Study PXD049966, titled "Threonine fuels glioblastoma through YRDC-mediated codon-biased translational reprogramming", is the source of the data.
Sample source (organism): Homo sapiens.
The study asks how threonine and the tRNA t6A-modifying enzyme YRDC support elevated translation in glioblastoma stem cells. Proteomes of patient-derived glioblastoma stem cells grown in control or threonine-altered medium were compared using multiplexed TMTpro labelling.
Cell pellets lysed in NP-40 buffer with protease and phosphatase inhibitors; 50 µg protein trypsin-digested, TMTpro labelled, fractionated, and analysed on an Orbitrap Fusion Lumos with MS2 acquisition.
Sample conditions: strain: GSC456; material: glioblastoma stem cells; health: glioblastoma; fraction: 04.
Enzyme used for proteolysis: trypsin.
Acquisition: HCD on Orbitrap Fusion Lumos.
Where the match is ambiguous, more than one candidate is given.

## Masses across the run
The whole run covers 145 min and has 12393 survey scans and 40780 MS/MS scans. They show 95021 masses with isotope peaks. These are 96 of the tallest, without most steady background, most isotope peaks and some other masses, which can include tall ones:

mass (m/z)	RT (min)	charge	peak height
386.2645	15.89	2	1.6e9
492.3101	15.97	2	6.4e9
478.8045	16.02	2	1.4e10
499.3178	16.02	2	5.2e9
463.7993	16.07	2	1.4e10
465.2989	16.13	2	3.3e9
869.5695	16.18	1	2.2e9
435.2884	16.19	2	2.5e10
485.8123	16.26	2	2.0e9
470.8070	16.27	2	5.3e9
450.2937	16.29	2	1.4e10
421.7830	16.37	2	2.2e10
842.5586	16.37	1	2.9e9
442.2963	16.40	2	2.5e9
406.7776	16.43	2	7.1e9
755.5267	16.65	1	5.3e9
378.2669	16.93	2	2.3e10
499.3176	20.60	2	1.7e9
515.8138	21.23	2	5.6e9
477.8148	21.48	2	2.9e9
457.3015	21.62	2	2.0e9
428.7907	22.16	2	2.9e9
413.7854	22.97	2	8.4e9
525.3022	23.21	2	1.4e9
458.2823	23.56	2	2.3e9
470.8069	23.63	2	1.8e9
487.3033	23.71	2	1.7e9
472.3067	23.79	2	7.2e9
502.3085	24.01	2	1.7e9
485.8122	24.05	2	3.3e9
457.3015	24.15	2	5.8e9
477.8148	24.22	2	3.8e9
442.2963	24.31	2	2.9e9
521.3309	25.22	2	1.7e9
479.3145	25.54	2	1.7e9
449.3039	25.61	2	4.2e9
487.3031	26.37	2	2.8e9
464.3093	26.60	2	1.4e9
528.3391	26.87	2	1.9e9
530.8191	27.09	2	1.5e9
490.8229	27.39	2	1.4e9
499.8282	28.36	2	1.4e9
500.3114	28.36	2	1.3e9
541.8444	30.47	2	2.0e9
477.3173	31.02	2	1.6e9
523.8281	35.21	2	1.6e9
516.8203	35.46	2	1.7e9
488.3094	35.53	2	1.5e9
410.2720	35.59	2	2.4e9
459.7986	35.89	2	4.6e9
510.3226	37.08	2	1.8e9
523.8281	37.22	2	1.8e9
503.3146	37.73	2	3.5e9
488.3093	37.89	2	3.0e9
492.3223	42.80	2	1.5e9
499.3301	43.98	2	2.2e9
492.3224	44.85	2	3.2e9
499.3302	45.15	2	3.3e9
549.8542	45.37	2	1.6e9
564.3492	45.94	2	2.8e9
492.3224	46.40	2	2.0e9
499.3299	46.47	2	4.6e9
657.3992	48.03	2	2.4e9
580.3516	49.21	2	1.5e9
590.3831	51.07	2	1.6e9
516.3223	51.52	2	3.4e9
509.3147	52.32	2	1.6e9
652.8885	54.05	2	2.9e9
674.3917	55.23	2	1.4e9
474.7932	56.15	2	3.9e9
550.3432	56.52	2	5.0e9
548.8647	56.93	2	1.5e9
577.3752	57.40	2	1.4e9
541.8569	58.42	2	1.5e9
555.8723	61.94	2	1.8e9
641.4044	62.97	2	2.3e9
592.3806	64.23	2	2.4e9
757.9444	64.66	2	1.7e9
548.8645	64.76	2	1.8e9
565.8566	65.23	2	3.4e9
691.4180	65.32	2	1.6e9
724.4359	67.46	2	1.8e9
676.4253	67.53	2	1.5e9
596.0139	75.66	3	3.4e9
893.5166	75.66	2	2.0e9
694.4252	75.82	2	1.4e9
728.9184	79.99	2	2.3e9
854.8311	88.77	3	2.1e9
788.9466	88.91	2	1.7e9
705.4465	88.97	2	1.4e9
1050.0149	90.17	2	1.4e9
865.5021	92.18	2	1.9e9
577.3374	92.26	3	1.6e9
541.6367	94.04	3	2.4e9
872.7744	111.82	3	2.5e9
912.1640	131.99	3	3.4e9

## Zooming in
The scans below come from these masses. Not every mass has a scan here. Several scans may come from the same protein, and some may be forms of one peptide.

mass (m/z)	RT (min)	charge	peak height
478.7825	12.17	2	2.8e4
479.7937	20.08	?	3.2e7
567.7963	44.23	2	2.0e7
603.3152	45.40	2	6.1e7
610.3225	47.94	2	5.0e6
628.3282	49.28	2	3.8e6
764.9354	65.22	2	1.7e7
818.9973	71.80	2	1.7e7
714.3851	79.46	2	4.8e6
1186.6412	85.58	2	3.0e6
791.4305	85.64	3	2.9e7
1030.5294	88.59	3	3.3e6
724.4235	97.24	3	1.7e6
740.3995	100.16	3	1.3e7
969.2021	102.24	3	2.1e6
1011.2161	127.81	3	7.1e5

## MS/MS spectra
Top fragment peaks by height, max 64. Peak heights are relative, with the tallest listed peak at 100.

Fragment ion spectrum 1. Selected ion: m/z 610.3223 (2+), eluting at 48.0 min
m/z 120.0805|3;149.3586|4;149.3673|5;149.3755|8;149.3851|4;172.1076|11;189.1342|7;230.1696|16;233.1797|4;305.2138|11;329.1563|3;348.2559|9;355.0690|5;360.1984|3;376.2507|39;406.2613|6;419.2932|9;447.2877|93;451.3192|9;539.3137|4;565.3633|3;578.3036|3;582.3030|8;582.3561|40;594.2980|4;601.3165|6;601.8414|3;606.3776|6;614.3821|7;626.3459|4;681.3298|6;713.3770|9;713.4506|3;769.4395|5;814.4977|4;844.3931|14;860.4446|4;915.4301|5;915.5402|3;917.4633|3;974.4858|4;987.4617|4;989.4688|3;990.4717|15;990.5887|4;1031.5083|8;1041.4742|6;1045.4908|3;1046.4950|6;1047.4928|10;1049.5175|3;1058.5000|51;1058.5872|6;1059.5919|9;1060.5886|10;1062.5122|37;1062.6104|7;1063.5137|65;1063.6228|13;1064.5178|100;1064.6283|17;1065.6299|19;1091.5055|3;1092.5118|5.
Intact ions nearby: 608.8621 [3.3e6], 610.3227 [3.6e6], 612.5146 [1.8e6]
Fragment matches: 189.1342 (y1 +R(me)), 360.1984 (y4 +GGG), 594.2980 (y6 +SF), 681.3298 (y7 +S), 844.3931 (y8 +Y), 376.2507 (b1 +(tmtpro)-A), 539.3137 (b2 +Y), 626.3459 (b3 +S), 713.3770 (b4 +S), 860.4446 (b5 +F), 917.4633 (b6 +G), 974.4858 (b7 +G), 1031.5083 (b8 +G), 172.1076 (y1-NH3), 348.2559 (a1), 601.3165 (prec-H2O++), 120.0805 (Imm-F), 305.2138 (whole tag)
Possible peptides:
1. (tmtpro)-AYSSFGGGR(me) (90%)
From: Eukaryotic translation initiation factor 4H (EIF4H, Q15056)

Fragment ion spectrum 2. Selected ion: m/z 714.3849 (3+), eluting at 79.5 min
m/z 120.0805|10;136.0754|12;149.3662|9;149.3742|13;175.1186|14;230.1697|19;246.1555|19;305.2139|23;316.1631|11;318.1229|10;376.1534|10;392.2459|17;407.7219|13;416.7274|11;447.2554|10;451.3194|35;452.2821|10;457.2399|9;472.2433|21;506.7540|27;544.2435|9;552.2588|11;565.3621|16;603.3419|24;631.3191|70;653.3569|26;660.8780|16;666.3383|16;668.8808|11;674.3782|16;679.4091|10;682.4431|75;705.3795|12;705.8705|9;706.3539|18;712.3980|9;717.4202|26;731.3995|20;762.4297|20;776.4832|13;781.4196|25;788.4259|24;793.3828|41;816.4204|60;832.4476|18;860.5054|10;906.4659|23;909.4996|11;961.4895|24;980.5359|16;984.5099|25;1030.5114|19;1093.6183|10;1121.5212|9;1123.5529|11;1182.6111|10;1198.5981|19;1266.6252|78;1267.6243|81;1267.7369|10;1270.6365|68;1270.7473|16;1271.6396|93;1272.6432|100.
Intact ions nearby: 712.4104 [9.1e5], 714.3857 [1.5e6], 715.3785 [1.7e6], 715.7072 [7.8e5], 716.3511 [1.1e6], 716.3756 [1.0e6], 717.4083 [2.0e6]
Fragment matches: nothing assigned
Possible peptides: unassigned

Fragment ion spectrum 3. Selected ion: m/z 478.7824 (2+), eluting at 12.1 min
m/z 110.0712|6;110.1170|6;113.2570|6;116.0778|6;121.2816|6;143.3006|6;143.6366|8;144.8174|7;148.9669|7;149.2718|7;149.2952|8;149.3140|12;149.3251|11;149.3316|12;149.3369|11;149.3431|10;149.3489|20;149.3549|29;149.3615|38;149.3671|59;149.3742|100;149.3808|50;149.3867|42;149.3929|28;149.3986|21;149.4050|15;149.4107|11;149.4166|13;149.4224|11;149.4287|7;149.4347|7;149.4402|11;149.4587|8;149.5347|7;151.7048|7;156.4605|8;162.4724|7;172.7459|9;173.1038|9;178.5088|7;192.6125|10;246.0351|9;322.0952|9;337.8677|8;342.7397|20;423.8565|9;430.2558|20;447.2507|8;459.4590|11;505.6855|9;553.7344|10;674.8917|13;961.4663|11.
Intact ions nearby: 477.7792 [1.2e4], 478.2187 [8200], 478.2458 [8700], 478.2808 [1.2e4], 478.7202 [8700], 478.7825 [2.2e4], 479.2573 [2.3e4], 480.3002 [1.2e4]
Fragment matches: nothing assigned
Possible peptides: none found

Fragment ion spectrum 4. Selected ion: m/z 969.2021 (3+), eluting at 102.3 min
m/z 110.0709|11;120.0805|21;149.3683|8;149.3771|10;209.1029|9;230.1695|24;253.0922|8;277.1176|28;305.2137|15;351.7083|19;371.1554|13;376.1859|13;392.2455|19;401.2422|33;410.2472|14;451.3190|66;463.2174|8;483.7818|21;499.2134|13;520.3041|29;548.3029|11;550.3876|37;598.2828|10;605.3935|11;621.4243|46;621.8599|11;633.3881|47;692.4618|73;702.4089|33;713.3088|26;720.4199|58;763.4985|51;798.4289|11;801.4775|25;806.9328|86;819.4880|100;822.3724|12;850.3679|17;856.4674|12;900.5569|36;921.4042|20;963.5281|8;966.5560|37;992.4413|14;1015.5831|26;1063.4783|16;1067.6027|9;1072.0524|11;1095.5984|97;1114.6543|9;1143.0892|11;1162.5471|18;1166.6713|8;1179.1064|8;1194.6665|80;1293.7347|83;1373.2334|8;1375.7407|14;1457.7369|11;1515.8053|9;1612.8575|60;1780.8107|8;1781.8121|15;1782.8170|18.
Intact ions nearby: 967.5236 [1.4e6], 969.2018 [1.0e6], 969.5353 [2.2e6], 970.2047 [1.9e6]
Fragment matches: 451.3190 (y1 +K(tmtpro)), 550.3876 (y2 +V), 621.4243 (y3 +A), 692.4618 (y4 +A), 763.4985 (y5 +A), 900.5569 (y6 +H), 1015.5831 (y7 +D), 1114.6543 (y8 +V), 621.8599 (y9++ +Q), 1515.8053 (y12 +GTD), 1612.8575 (y13 +P), 806.9328 (y13++), 856.4674 (y14++ +V), 392.2455 (b1 +(tmtpro)-S), 520.3041 (b2 +Q), 633.3881 (b3 +L), 720.4199 (b4 +S), 819.4880 (b5 +V), 966.5560 (b6 +F), 1095.5984 (b7 +E), 1194.6665 (b8 +V), 1293.7347 (b9 +V), 1072.0524 (b17++), 1143.0892 (b19++ +AA), 702.4089 (b4-H2O), 801.4775 (b5-H2O), 605.3935 (a3), 1067.6027 (a7), 1166.6713 (a8), 963.5281 (prec-NH3+++), 209.1029 (internal-HA), 253.0922 (internal-DH), 277.1176 (internal-FE), 371.1554 (internal-PGTD), 376.1859 (internal-VFE), 463.2174 (internal-SVFE), 499.2134 (internal-PGTDQ), 598.2828 (internal-PGTDQV), 110.0709 (Imm-H), 120.0805 (Imm-F), 305.2137 (whole tag)
Possible peptides:
1. (tmtpro)-SQLSVFEVVPGTDQVDHAAAVK(tmtpro) (99%)
From: Germinal-center associated nuclear protein (MCM3AP, O60318)

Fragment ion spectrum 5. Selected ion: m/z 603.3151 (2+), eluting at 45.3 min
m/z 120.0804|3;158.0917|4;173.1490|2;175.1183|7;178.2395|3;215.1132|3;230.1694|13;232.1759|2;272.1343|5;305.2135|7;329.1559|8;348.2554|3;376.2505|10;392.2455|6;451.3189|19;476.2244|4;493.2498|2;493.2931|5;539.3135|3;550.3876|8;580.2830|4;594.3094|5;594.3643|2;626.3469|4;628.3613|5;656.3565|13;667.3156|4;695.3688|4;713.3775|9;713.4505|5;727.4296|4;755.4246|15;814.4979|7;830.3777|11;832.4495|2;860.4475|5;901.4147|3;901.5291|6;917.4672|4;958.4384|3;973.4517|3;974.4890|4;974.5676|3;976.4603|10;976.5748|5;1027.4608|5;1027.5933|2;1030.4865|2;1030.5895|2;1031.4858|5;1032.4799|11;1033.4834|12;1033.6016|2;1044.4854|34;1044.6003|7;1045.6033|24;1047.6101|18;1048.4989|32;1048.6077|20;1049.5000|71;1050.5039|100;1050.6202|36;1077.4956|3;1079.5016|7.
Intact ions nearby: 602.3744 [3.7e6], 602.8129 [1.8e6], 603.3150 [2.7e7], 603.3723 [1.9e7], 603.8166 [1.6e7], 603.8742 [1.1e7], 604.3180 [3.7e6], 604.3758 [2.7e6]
Relative to scan 1, this peptide measures about 14.01 Da lighter. The peaks in common include scan 1's b1, b2, b3, b4, b5, b6 and b7. Shifted by that mass: that scan's y1 to 175.1183, y6 to 580.2830, y7 to 667.3156, y8 to 830.3777.
Fragment matches: 175.1183 (y1 +R), 493.2498 (y5), 580.2830 (y6 +S), 667.3156 (y7 +S), 830.3777 (y8 +Y), 376.2505 (b1 +(tmtpro)-A), 539.3135 (b2 +Y), 626.3469 (b3 +S), 713.3775 (b4 +S), 860.4475 (b5 +F), 917.4672 (b6 +G), 974.4890 (b7 +G), 158.0917 (y1-NH3), 215.1132 (y2-NH3), 272.1343 (y3-NH3), 329.1559 (y4-NH3), 476.2244 (y5-NH3), 695.3688 (b4-H2O), 348.2554 (a1), 832.4495 (a5), 594.3094 (prec-H2O++), 120.0804 (Imm-F), 305.2135 (whole tag)
Possible peptides:
1. (tmtpro)-AYSSFGGGR (99%)
From: Eukaryotic translation initiation factor 4H (EIF4H, Q15056)

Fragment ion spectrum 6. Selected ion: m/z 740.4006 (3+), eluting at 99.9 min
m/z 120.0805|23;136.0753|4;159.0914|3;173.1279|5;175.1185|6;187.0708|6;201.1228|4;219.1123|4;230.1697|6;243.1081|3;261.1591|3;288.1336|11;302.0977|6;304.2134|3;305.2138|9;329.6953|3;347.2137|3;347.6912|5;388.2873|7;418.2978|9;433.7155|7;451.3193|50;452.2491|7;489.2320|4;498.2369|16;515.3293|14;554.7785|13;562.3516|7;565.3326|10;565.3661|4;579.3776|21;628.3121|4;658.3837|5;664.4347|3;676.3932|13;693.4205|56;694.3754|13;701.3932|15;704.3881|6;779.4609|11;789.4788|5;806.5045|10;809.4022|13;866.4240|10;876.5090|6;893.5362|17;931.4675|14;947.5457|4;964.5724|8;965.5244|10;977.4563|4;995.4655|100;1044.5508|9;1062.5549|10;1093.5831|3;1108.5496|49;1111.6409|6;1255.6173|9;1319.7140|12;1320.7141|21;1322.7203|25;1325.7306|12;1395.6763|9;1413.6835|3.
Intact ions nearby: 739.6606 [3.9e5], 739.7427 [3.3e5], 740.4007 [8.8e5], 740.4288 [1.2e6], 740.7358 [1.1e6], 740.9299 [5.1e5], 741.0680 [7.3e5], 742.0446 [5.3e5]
Fragment matches: 451.3193 (y1 +K(tmtpro)), 579.3776 (y2 +Q), 693.4205 (y3 +N), 347.2137 (y3++), 806.5045 (y4 +I), 893.5362 (y5 +S), 964.5724 (y6 +A), 1111.6409 (y7 +F), 452.2491 (b1 +(tmtpro)-M(ox)), 565.3326 (b2 +I), 694.3754 (b3 +E), 809.4022 (b4 +D), 866.4240 (b5 +G), 995.4655 (b6 +E), 1108.5496 (b7 +I), 1255.6173 (b8 +F), 1413.6835 (b10 +AS), 562.3516 (y2-NH3), 676.3932 (y3-NH3), 789.4788 (y4-NH3), 876.5090 (y5-NH3), 947.5457 (y6-NH3), 931.4675 (b6-CH4SO), 977.4563 (b6-H2O), 1044.5508 (b7-CH4SO), 1395.6763 (b10-H2O), 173.1279 (internal-SI-CO), 187.0708 (internal-GE), 201.1228 (internal-SI), 219.1123 (internal-FA), 243.1081 (internal-NQ), 261.1591 (internal-IF), 302.0977 (internal-EDG), 120.0805 (Imm-F), 305.2138 (whole tag)
Possible peptides:
1. (tmtpro)-M(ox)IEDGEIFASINQK(tmtpro) (99%)
From: COP9 signalosome complex subunit 3 (COPS3, Q9UNS2)

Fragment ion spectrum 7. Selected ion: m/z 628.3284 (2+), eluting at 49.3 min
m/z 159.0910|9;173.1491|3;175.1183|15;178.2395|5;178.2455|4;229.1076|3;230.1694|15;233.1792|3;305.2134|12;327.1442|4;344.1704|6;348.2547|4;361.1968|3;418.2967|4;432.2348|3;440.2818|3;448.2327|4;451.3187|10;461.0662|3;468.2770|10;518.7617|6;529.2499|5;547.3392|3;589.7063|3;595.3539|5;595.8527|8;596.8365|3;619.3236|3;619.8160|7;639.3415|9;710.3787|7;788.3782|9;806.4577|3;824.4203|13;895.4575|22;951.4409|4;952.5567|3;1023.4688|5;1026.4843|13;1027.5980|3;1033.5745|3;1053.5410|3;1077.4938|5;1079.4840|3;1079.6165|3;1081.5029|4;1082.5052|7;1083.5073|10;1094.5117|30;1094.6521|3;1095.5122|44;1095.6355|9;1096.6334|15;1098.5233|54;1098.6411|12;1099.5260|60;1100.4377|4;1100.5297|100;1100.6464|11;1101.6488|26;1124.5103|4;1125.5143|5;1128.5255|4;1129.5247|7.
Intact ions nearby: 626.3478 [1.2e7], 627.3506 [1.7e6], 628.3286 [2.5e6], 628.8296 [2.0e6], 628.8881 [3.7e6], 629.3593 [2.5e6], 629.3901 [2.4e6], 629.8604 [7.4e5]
Fragment matches: 175.1183 (y1 +R), 361.1968 (y2 +W), 432.2348 (y3 +A), 788.3782 (y7), 468.2770 (b1 +(tmtpro)-Y), 639.3415 (b3 +GN), 710.3787 (b4 +A), 824.4203 (b5 +N), 895.4575 (b6 +A), 344.1704 (y2-NH3), 529.2499 (y4-NH3), 440.2818 (a1), 619.3236 (prec-H2O++), 619.8160 (prec-NH3++), 159.0910 (Imm-W), 305.2134 (whole tag)
Possible peptides:
1. (tmtpro)-YGNANAWR (99%)
From: Serine/threonine-protein phosphatase 6 catalytic subunit (PPP6C, O00743)

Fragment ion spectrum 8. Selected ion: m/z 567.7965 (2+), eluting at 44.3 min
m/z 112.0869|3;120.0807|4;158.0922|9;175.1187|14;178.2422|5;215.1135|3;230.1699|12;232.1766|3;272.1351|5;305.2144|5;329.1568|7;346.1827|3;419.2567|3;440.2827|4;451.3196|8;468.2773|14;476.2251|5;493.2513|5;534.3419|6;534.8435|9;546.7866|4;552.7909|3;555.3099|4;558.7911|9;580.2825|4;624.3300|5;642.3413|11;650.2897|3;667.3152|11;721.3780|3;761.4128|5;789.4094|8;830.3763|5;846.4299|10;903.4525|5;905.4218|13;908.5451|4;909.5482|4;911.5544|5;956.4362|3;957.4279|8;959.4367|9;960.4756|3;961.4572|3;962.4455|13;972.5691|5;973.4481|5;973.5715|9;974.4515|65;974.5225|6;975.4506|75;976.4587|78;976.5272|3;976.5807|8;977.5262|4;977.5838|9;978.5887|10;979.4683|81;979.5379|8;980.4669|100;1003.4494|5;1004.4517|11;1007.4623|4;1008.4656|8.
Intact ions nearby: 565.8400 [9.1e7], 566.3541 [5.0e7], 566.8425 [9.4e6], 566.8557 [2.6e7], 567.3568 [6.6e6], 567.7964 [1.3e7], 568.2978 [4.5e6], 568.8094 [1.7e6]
Relative to scan 5, the neutral mass is about 71.04 Da lighter. The peaks in common include scan 5's y1, y5, y6 and y7. Shifted by that mass: that scan's b2 to 468.2773 (b1 here), b3 to 555.3099 (b2 here), b4 to 642.3413 (b3 here), b5 to 789.4094 (b4 here), b6 to 846.4299 (b5 here).
Fragment matches: 175.1187 (y1 +R), 346.1827 (y4 +GGG), 493.2513 (y5 +F), 580.2825 (y6 +S), 667.3152 (y7 +S), 468.2773 (b1 +(tmtpro)-Y), 555.3099 (b2 +S), 642.3413 (b3 +S), 789.4094 (b4 +F), 846.4299 (b5 +G), 903.4525 (b6 +G), 960.4756 (b7 +G), 158.0922 (y1-NH3), 215.1135 (y2-NH3), 272.1351 (y3-NH3), 329.1568 (y4-NH3), 476.2251 (y5-NH3), 650.2897 (y7-NH3), 624.3300 (b3-H2O), 440.2827 (a1), 761.4128 (a4), 558.7911 (prec-H2O++), 112.0869 (Imm-R-NH3), 120.0807 (Imm-F), 305.2144 (whole tag)
Possible peptides:
1. (tmtpro)-YSSFGGGR (99%)
From: Eukaryotic translation initiation factor 4H (EIF4H, Q15056)

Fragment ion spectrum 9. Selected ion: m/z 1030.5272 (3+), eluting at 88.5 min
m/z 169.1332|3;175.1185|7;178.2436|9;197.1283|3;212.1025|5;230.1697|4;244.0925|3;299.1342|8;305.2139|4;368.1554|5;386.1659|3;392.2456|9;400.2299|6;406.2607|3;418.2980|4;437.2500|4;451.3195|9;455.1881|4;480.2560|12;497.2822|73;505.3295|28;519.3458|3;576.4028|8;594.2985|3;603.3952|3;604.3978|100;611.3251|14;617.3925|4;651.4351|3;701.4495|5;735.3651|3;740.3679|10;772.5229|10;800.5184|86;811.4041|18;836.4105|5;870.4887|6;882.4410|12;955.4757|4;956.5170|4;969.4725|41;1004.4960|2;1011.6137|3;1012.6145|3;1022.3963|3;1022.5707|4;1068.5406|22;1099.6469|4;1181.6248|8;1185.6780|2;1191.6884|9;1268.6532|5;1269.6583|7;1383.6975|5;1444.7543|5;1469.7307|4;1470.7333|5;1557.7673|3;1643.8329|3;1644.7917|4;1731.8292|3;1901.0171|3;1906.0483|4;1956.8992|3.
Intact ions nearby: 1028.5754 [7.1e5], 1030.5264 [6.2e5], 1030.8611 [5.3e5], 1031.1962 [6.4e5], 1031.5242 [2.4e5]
Fragment matches: 175.1185 (y1 +R), 400.2299 (y3 +PQ), 497.2822 (y4 +P), 611.3251 (y5 +N), 740.3679 (y6 +E), 811.4041 (y7 +A), 882.4410 (y8 +A), 969.4725 (y9 +S), 1068.5406 (y10 +V), 1181.6248 (y11 +L), 1268.6532 (y12 +S), 1469.7307 (y14 +SN), 735.3651 (y14++), 392.2456 (b1 +(tmtpro)-S), 505.3295 (b2 +L), 604.3978 (b3 +V), 701.4495 (b4 +P), 800.5184 (b5 +V), 1011.6137 (b7 +PN), 1185.6780 (b9 +SS), 480.2560 (y4-NH3), 594.2985 (y5-NH3), 576.4028 (a3), 772.5229 (a5), 169.1332 (internal-VP-CO), 197.1283 (internal-VP), 212.1025 (internal-PN), 244.0925 (internal-EN), 299.1342 (internal-PNS), 386.1659 (internal-PNSS), 305.2139 (whole tag), 1012.6145 (b7 M+1), 1269.6583 (y12 M+1), 1470.7333 (y14 M+1)
Possible peptides:
1. (tmtpro)-SLVPVPNSSSSSSSSNSLVSAAENPPQR (99%)
From: Kelch repeat and BTB domain-containing protein 6 (KBTBD6, Q86V97) (or a close relative)

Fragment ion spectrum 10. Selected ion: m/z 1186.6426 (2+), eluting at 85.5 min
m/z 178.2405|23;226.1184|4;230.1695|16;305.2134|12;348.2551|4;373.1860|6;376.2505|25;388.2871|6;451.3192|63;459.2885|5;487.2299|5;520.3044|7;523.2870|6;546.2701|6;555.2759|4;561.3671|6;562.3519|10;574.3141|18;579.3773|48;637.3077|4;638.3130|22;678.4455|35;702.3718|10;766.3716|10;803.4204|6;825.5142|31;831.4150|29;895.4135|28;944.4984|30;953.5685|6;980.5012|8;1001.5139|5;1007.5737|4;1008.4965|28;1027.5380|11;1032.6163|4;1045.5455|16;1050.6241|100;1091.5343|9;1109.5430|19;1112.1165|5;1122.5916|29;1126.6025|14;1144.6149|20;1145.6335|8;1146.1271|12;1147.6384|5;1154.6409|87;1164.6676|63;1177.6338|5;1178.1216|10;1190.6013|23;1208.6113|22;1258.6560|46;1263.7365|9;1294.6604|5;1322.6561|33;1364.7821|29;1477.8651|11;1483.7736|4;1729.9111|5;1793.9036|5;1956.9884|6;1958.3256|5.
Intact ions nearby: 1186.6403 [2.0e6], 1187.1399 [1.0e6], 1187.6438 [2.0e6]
Fragment matches: 451.3192 (y1 +K(tmtpro)), 579.3773 (y2 +Q), 678.4455 (y3 +V), 825.5142 (y4 +F), 953.5685 (y5 +Q), 1050.6241 (y6 +P), 1164.6676 (y7 +N), 1263.7365 (y8 +V), 1364.7821 (y9 +T), 1477.8651 (y10 +I), 376.2505 (b1 +(tmtpro)-A), 523.2870 (b2 +M(ox)), 638.3130 (b3 +D), 766.3716 (b4 +Q), 895.4135 (b5 +E), 1008.4965 (b6 +I), 1109.5430 (b7 +T), 1208.6113 (b8 +V), 1322.6561 (b9 +N), 1793.9036 (b13), 561.3671 (y2-H2O), 562.3519 (y2-NH3), 1147.6384 (y7-NH3), 459.2885 (b2-CH4SO), 574.3141 (b3-CH4SO), 702.3718 (b4-CH4SO), 831.4150 (b5-CH4SO), 944.4984 (b6-CH4SO), 1045.5455 (b7-CH4SO), 1091.5343 (b7-H2O), 1144.6149 (b8-CH4SO), 1190.6013 (b8-H2O), 1258.6560 (b9-CH4SO), 1483.7736 (b11-CH4SO), 1729.9111 (b13-CH4SO), 348.2551 (a1), 980.5012 (a6), 1294.6604 (a9), 1154.6409 (prec-CH4SO++), 1177.6338 (prec-H2O++), 1178.1216 (prec-NH3++), 226.1184 (internal-PQ), 373.1860 (internal-PQF), 487.2299 (internal-NPQF), 305.2134 (whole tag)
Possible peptides:
1. (tmtpro)-AM(ox)DQEITVNPQFVQK(tmtpro) (99%)
From: COP9 signalosome complex subunit 3 (COPS3, Q9UNS2)

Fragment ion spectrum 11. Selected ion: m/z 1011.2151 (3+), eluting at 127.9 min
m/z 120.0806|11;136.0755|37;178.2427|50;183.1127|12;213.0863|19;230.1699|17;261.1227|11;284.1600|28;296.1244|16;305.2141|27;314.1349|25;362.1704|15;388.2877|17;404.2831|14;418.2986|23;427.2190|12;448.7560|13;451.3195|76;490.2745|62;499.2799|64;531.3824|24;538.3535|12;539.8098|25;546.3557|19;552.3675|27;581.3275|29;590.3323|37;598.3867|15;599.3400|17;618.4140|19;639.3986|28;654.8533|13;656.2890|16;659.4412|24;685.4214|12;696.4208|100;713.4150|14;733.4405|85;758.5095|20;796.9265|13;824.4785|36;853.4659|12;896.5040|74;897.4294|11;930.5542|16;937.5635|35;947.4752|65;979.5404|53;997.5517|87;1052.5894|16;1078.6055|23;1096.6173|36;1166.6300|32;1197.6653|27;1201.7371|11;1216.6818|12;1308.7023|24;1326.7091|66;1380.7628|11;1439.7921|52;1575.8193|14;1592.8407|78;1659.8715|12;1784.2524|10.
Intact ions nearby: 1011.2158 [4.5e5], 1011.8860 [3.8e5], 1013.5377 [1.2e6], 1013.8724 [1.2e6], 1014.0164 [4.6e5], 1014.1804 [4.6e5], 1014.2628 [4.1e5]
Fragment matches: 451.3195 (y1 +K(tmtpro)), 552.3675 (y2 +T), 639.3986 (y3 +S), 696.4208 (y4 +G), 824.4785 (y5 +Q), 937.5635 (y6 +L), 1052.5894 (y7 +D), 1166.6300 (y8 +N), 1380.7628 (y10 +TI), 1592.8407 (y12 +PD), 796.9265 (y12++), 853.4659 (y13++ +I), 418.2986 (b1 +(tmtpro)-L), 531.3824 (b2 +I), 618.4140 (b3 +S), 733.4405 (b4 +D), 896.5040 (b5 +Y), 997.5517 (b6 +T), 1096.6173 (b7 +V), 1197.6653 (b8 +T), 1326.7091 (b9 +E), 1439.7921 (b10 +I), 1575.8193 (y12-NH3), 979.5404 (b6-H2O), 1078.6055 (b7-H2O), 1308.7023 (b9-H2O), 213.0863 (internal-PD), 296.1244 (internal-PDT-H2O), 314.1349 (internal-PDT), 427.2190 (internal-IPDT), 656.2890 (internal-PDTIND), 136.0755 (Imm-Y), 305.2141 (whole tag)
Possible peptides:
1. (tmtpro)-LISDYTVTEIPDTINDLQGSTK(tmtpro) (99%)
From: Germinal-center associated nuclear protein (MCM3AP, O60318)

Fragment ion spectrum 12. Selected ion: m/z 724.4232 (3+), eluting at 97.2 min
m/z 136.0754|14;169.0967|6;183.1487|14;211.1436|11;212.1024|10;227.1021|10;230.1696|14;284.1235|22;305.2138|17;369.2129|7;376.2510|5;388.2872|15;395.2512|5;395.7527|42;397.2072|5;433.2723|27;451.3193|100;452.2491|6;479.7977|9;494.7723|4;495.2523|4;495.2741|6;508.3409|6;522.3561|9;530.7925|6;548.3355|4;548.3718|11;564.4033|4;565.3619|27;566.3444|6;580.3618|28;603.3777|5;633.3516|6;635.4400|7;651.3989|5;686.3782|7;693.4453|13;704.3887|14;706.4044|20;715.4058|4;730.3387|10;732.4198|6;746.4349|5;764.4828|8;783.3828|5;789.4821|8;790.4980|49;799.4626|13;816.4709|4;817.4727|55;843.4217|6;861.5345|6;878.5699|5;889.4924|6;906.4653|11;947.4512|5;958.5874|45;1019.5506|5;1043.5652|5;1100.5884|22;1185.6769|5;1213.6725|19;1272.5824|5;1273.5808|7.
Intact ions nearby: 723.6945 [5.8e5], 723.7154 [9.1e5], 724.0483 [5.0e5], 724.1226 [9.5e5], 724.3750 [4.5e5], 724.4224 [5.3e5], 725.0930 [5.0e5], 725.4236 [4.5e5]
Fragment matches: 451.3193 (y1 +K(tmtpro)), 580.3618 (y2 +E), 693.4453 (y3 +L), 790.4980 (y4 +P), 395.7527 (y4++), 861.5345 (y5 +A), 958.5874 (y6 +P), 479.7977 (y6++), 433.2723 (b1 +(tmtpro)-Q), 704.3887 (b4 +PSS), 817.4727 (b5 +L), 1043.5652 (b7 +PE), 1100.5884 (b8 +G), 1213.6725 (b9 +L), 686.3782 (b4-H2O), 799.4626 (b5-H2O), 789.4821 (a5), 1185.6769 (a9), 169.0967 (internal-PA), 183.1487 (internal-LP-CO), 211.1436 (internal-LP), 227.1021 (internal-PE), 284.1235 (internal-PEG), 397.2072 (internal-LPEG), 305.2138 (whole tag)
Possible peptides:
1. (tmtpro)-QPSSLPEGLPAPLEK(tmtpro) (99%)
From: Ubinuclein-1 (UBN1, Q9NPG3)

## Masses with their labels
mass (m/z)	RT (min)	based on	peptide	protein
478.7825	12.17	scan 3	no label	-
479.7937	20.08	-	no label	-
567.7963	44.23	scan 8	(tmtpro)-YSSFGGGR	EIF4H
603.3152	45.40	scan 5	(tmtpro)-AYSSFGGGR	EIF4H
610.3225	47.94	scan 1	(tmtpro)-AYSSFGGGR(me)	EIF4H
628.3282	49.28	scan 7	(tmtpro)-YGNANAWR	PPP6C
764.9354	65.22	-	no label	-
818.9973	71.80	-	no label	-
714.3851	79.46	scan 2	no label	-
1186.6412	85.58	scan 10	(tmtpro)-AM(ox)DQEITVNPQFVQK(tmtpro)	COPS3
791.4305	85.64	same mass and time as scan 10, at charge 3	(tmtpro)-AM(ox)DQEITVNPQFVQK(tmtpro)	COPS3
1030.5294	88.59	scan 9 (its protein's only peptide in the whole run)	(tmtpro)-SLVPVPNSSSSSSSSNSLVSAAENPPQR	KBTBD6 (or a close relative) (rests on one peptide)
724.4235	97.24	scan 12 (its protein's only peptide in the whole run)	(tmtpro)-QPSSLPEGLPAPLEK(tmtpro)	UBN1 (rests on one peptide)
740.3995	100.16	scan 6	(tmtpro)-M(ox)IEDGEIFASINQK(tmtpro)	COPS3
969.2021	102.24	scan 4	(tmtpro)-SQLSVFEVVPGTDQVDHAAAVK(tmtpro)	MCM3AP
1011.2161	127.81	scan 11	(tmtpro)-LISDYTVTEIPDTINDLQGSTK(tmtpro)	MCM3AP

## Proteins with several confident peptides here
- Scans 1, 5 and 8: 2 peptides of Eukaryotic translation initiation factor 4H (EIF4H, Q15056). These scans cover residues 11-19 of its 248 residues.
- Scans 4 and 11: 2 peptides of Germinal-center associated nuclear protein (MCM3AP, O60318). These scans cover residues 653-674 and 1528-1549 of its 1980 residues.
- Scans 6 and 10: 2 peptides of COP9 signalosome complex subunit 3 (COPS3, Q9UNS2). These scans cover residues 341-354 and 392-406 of its 423 residues.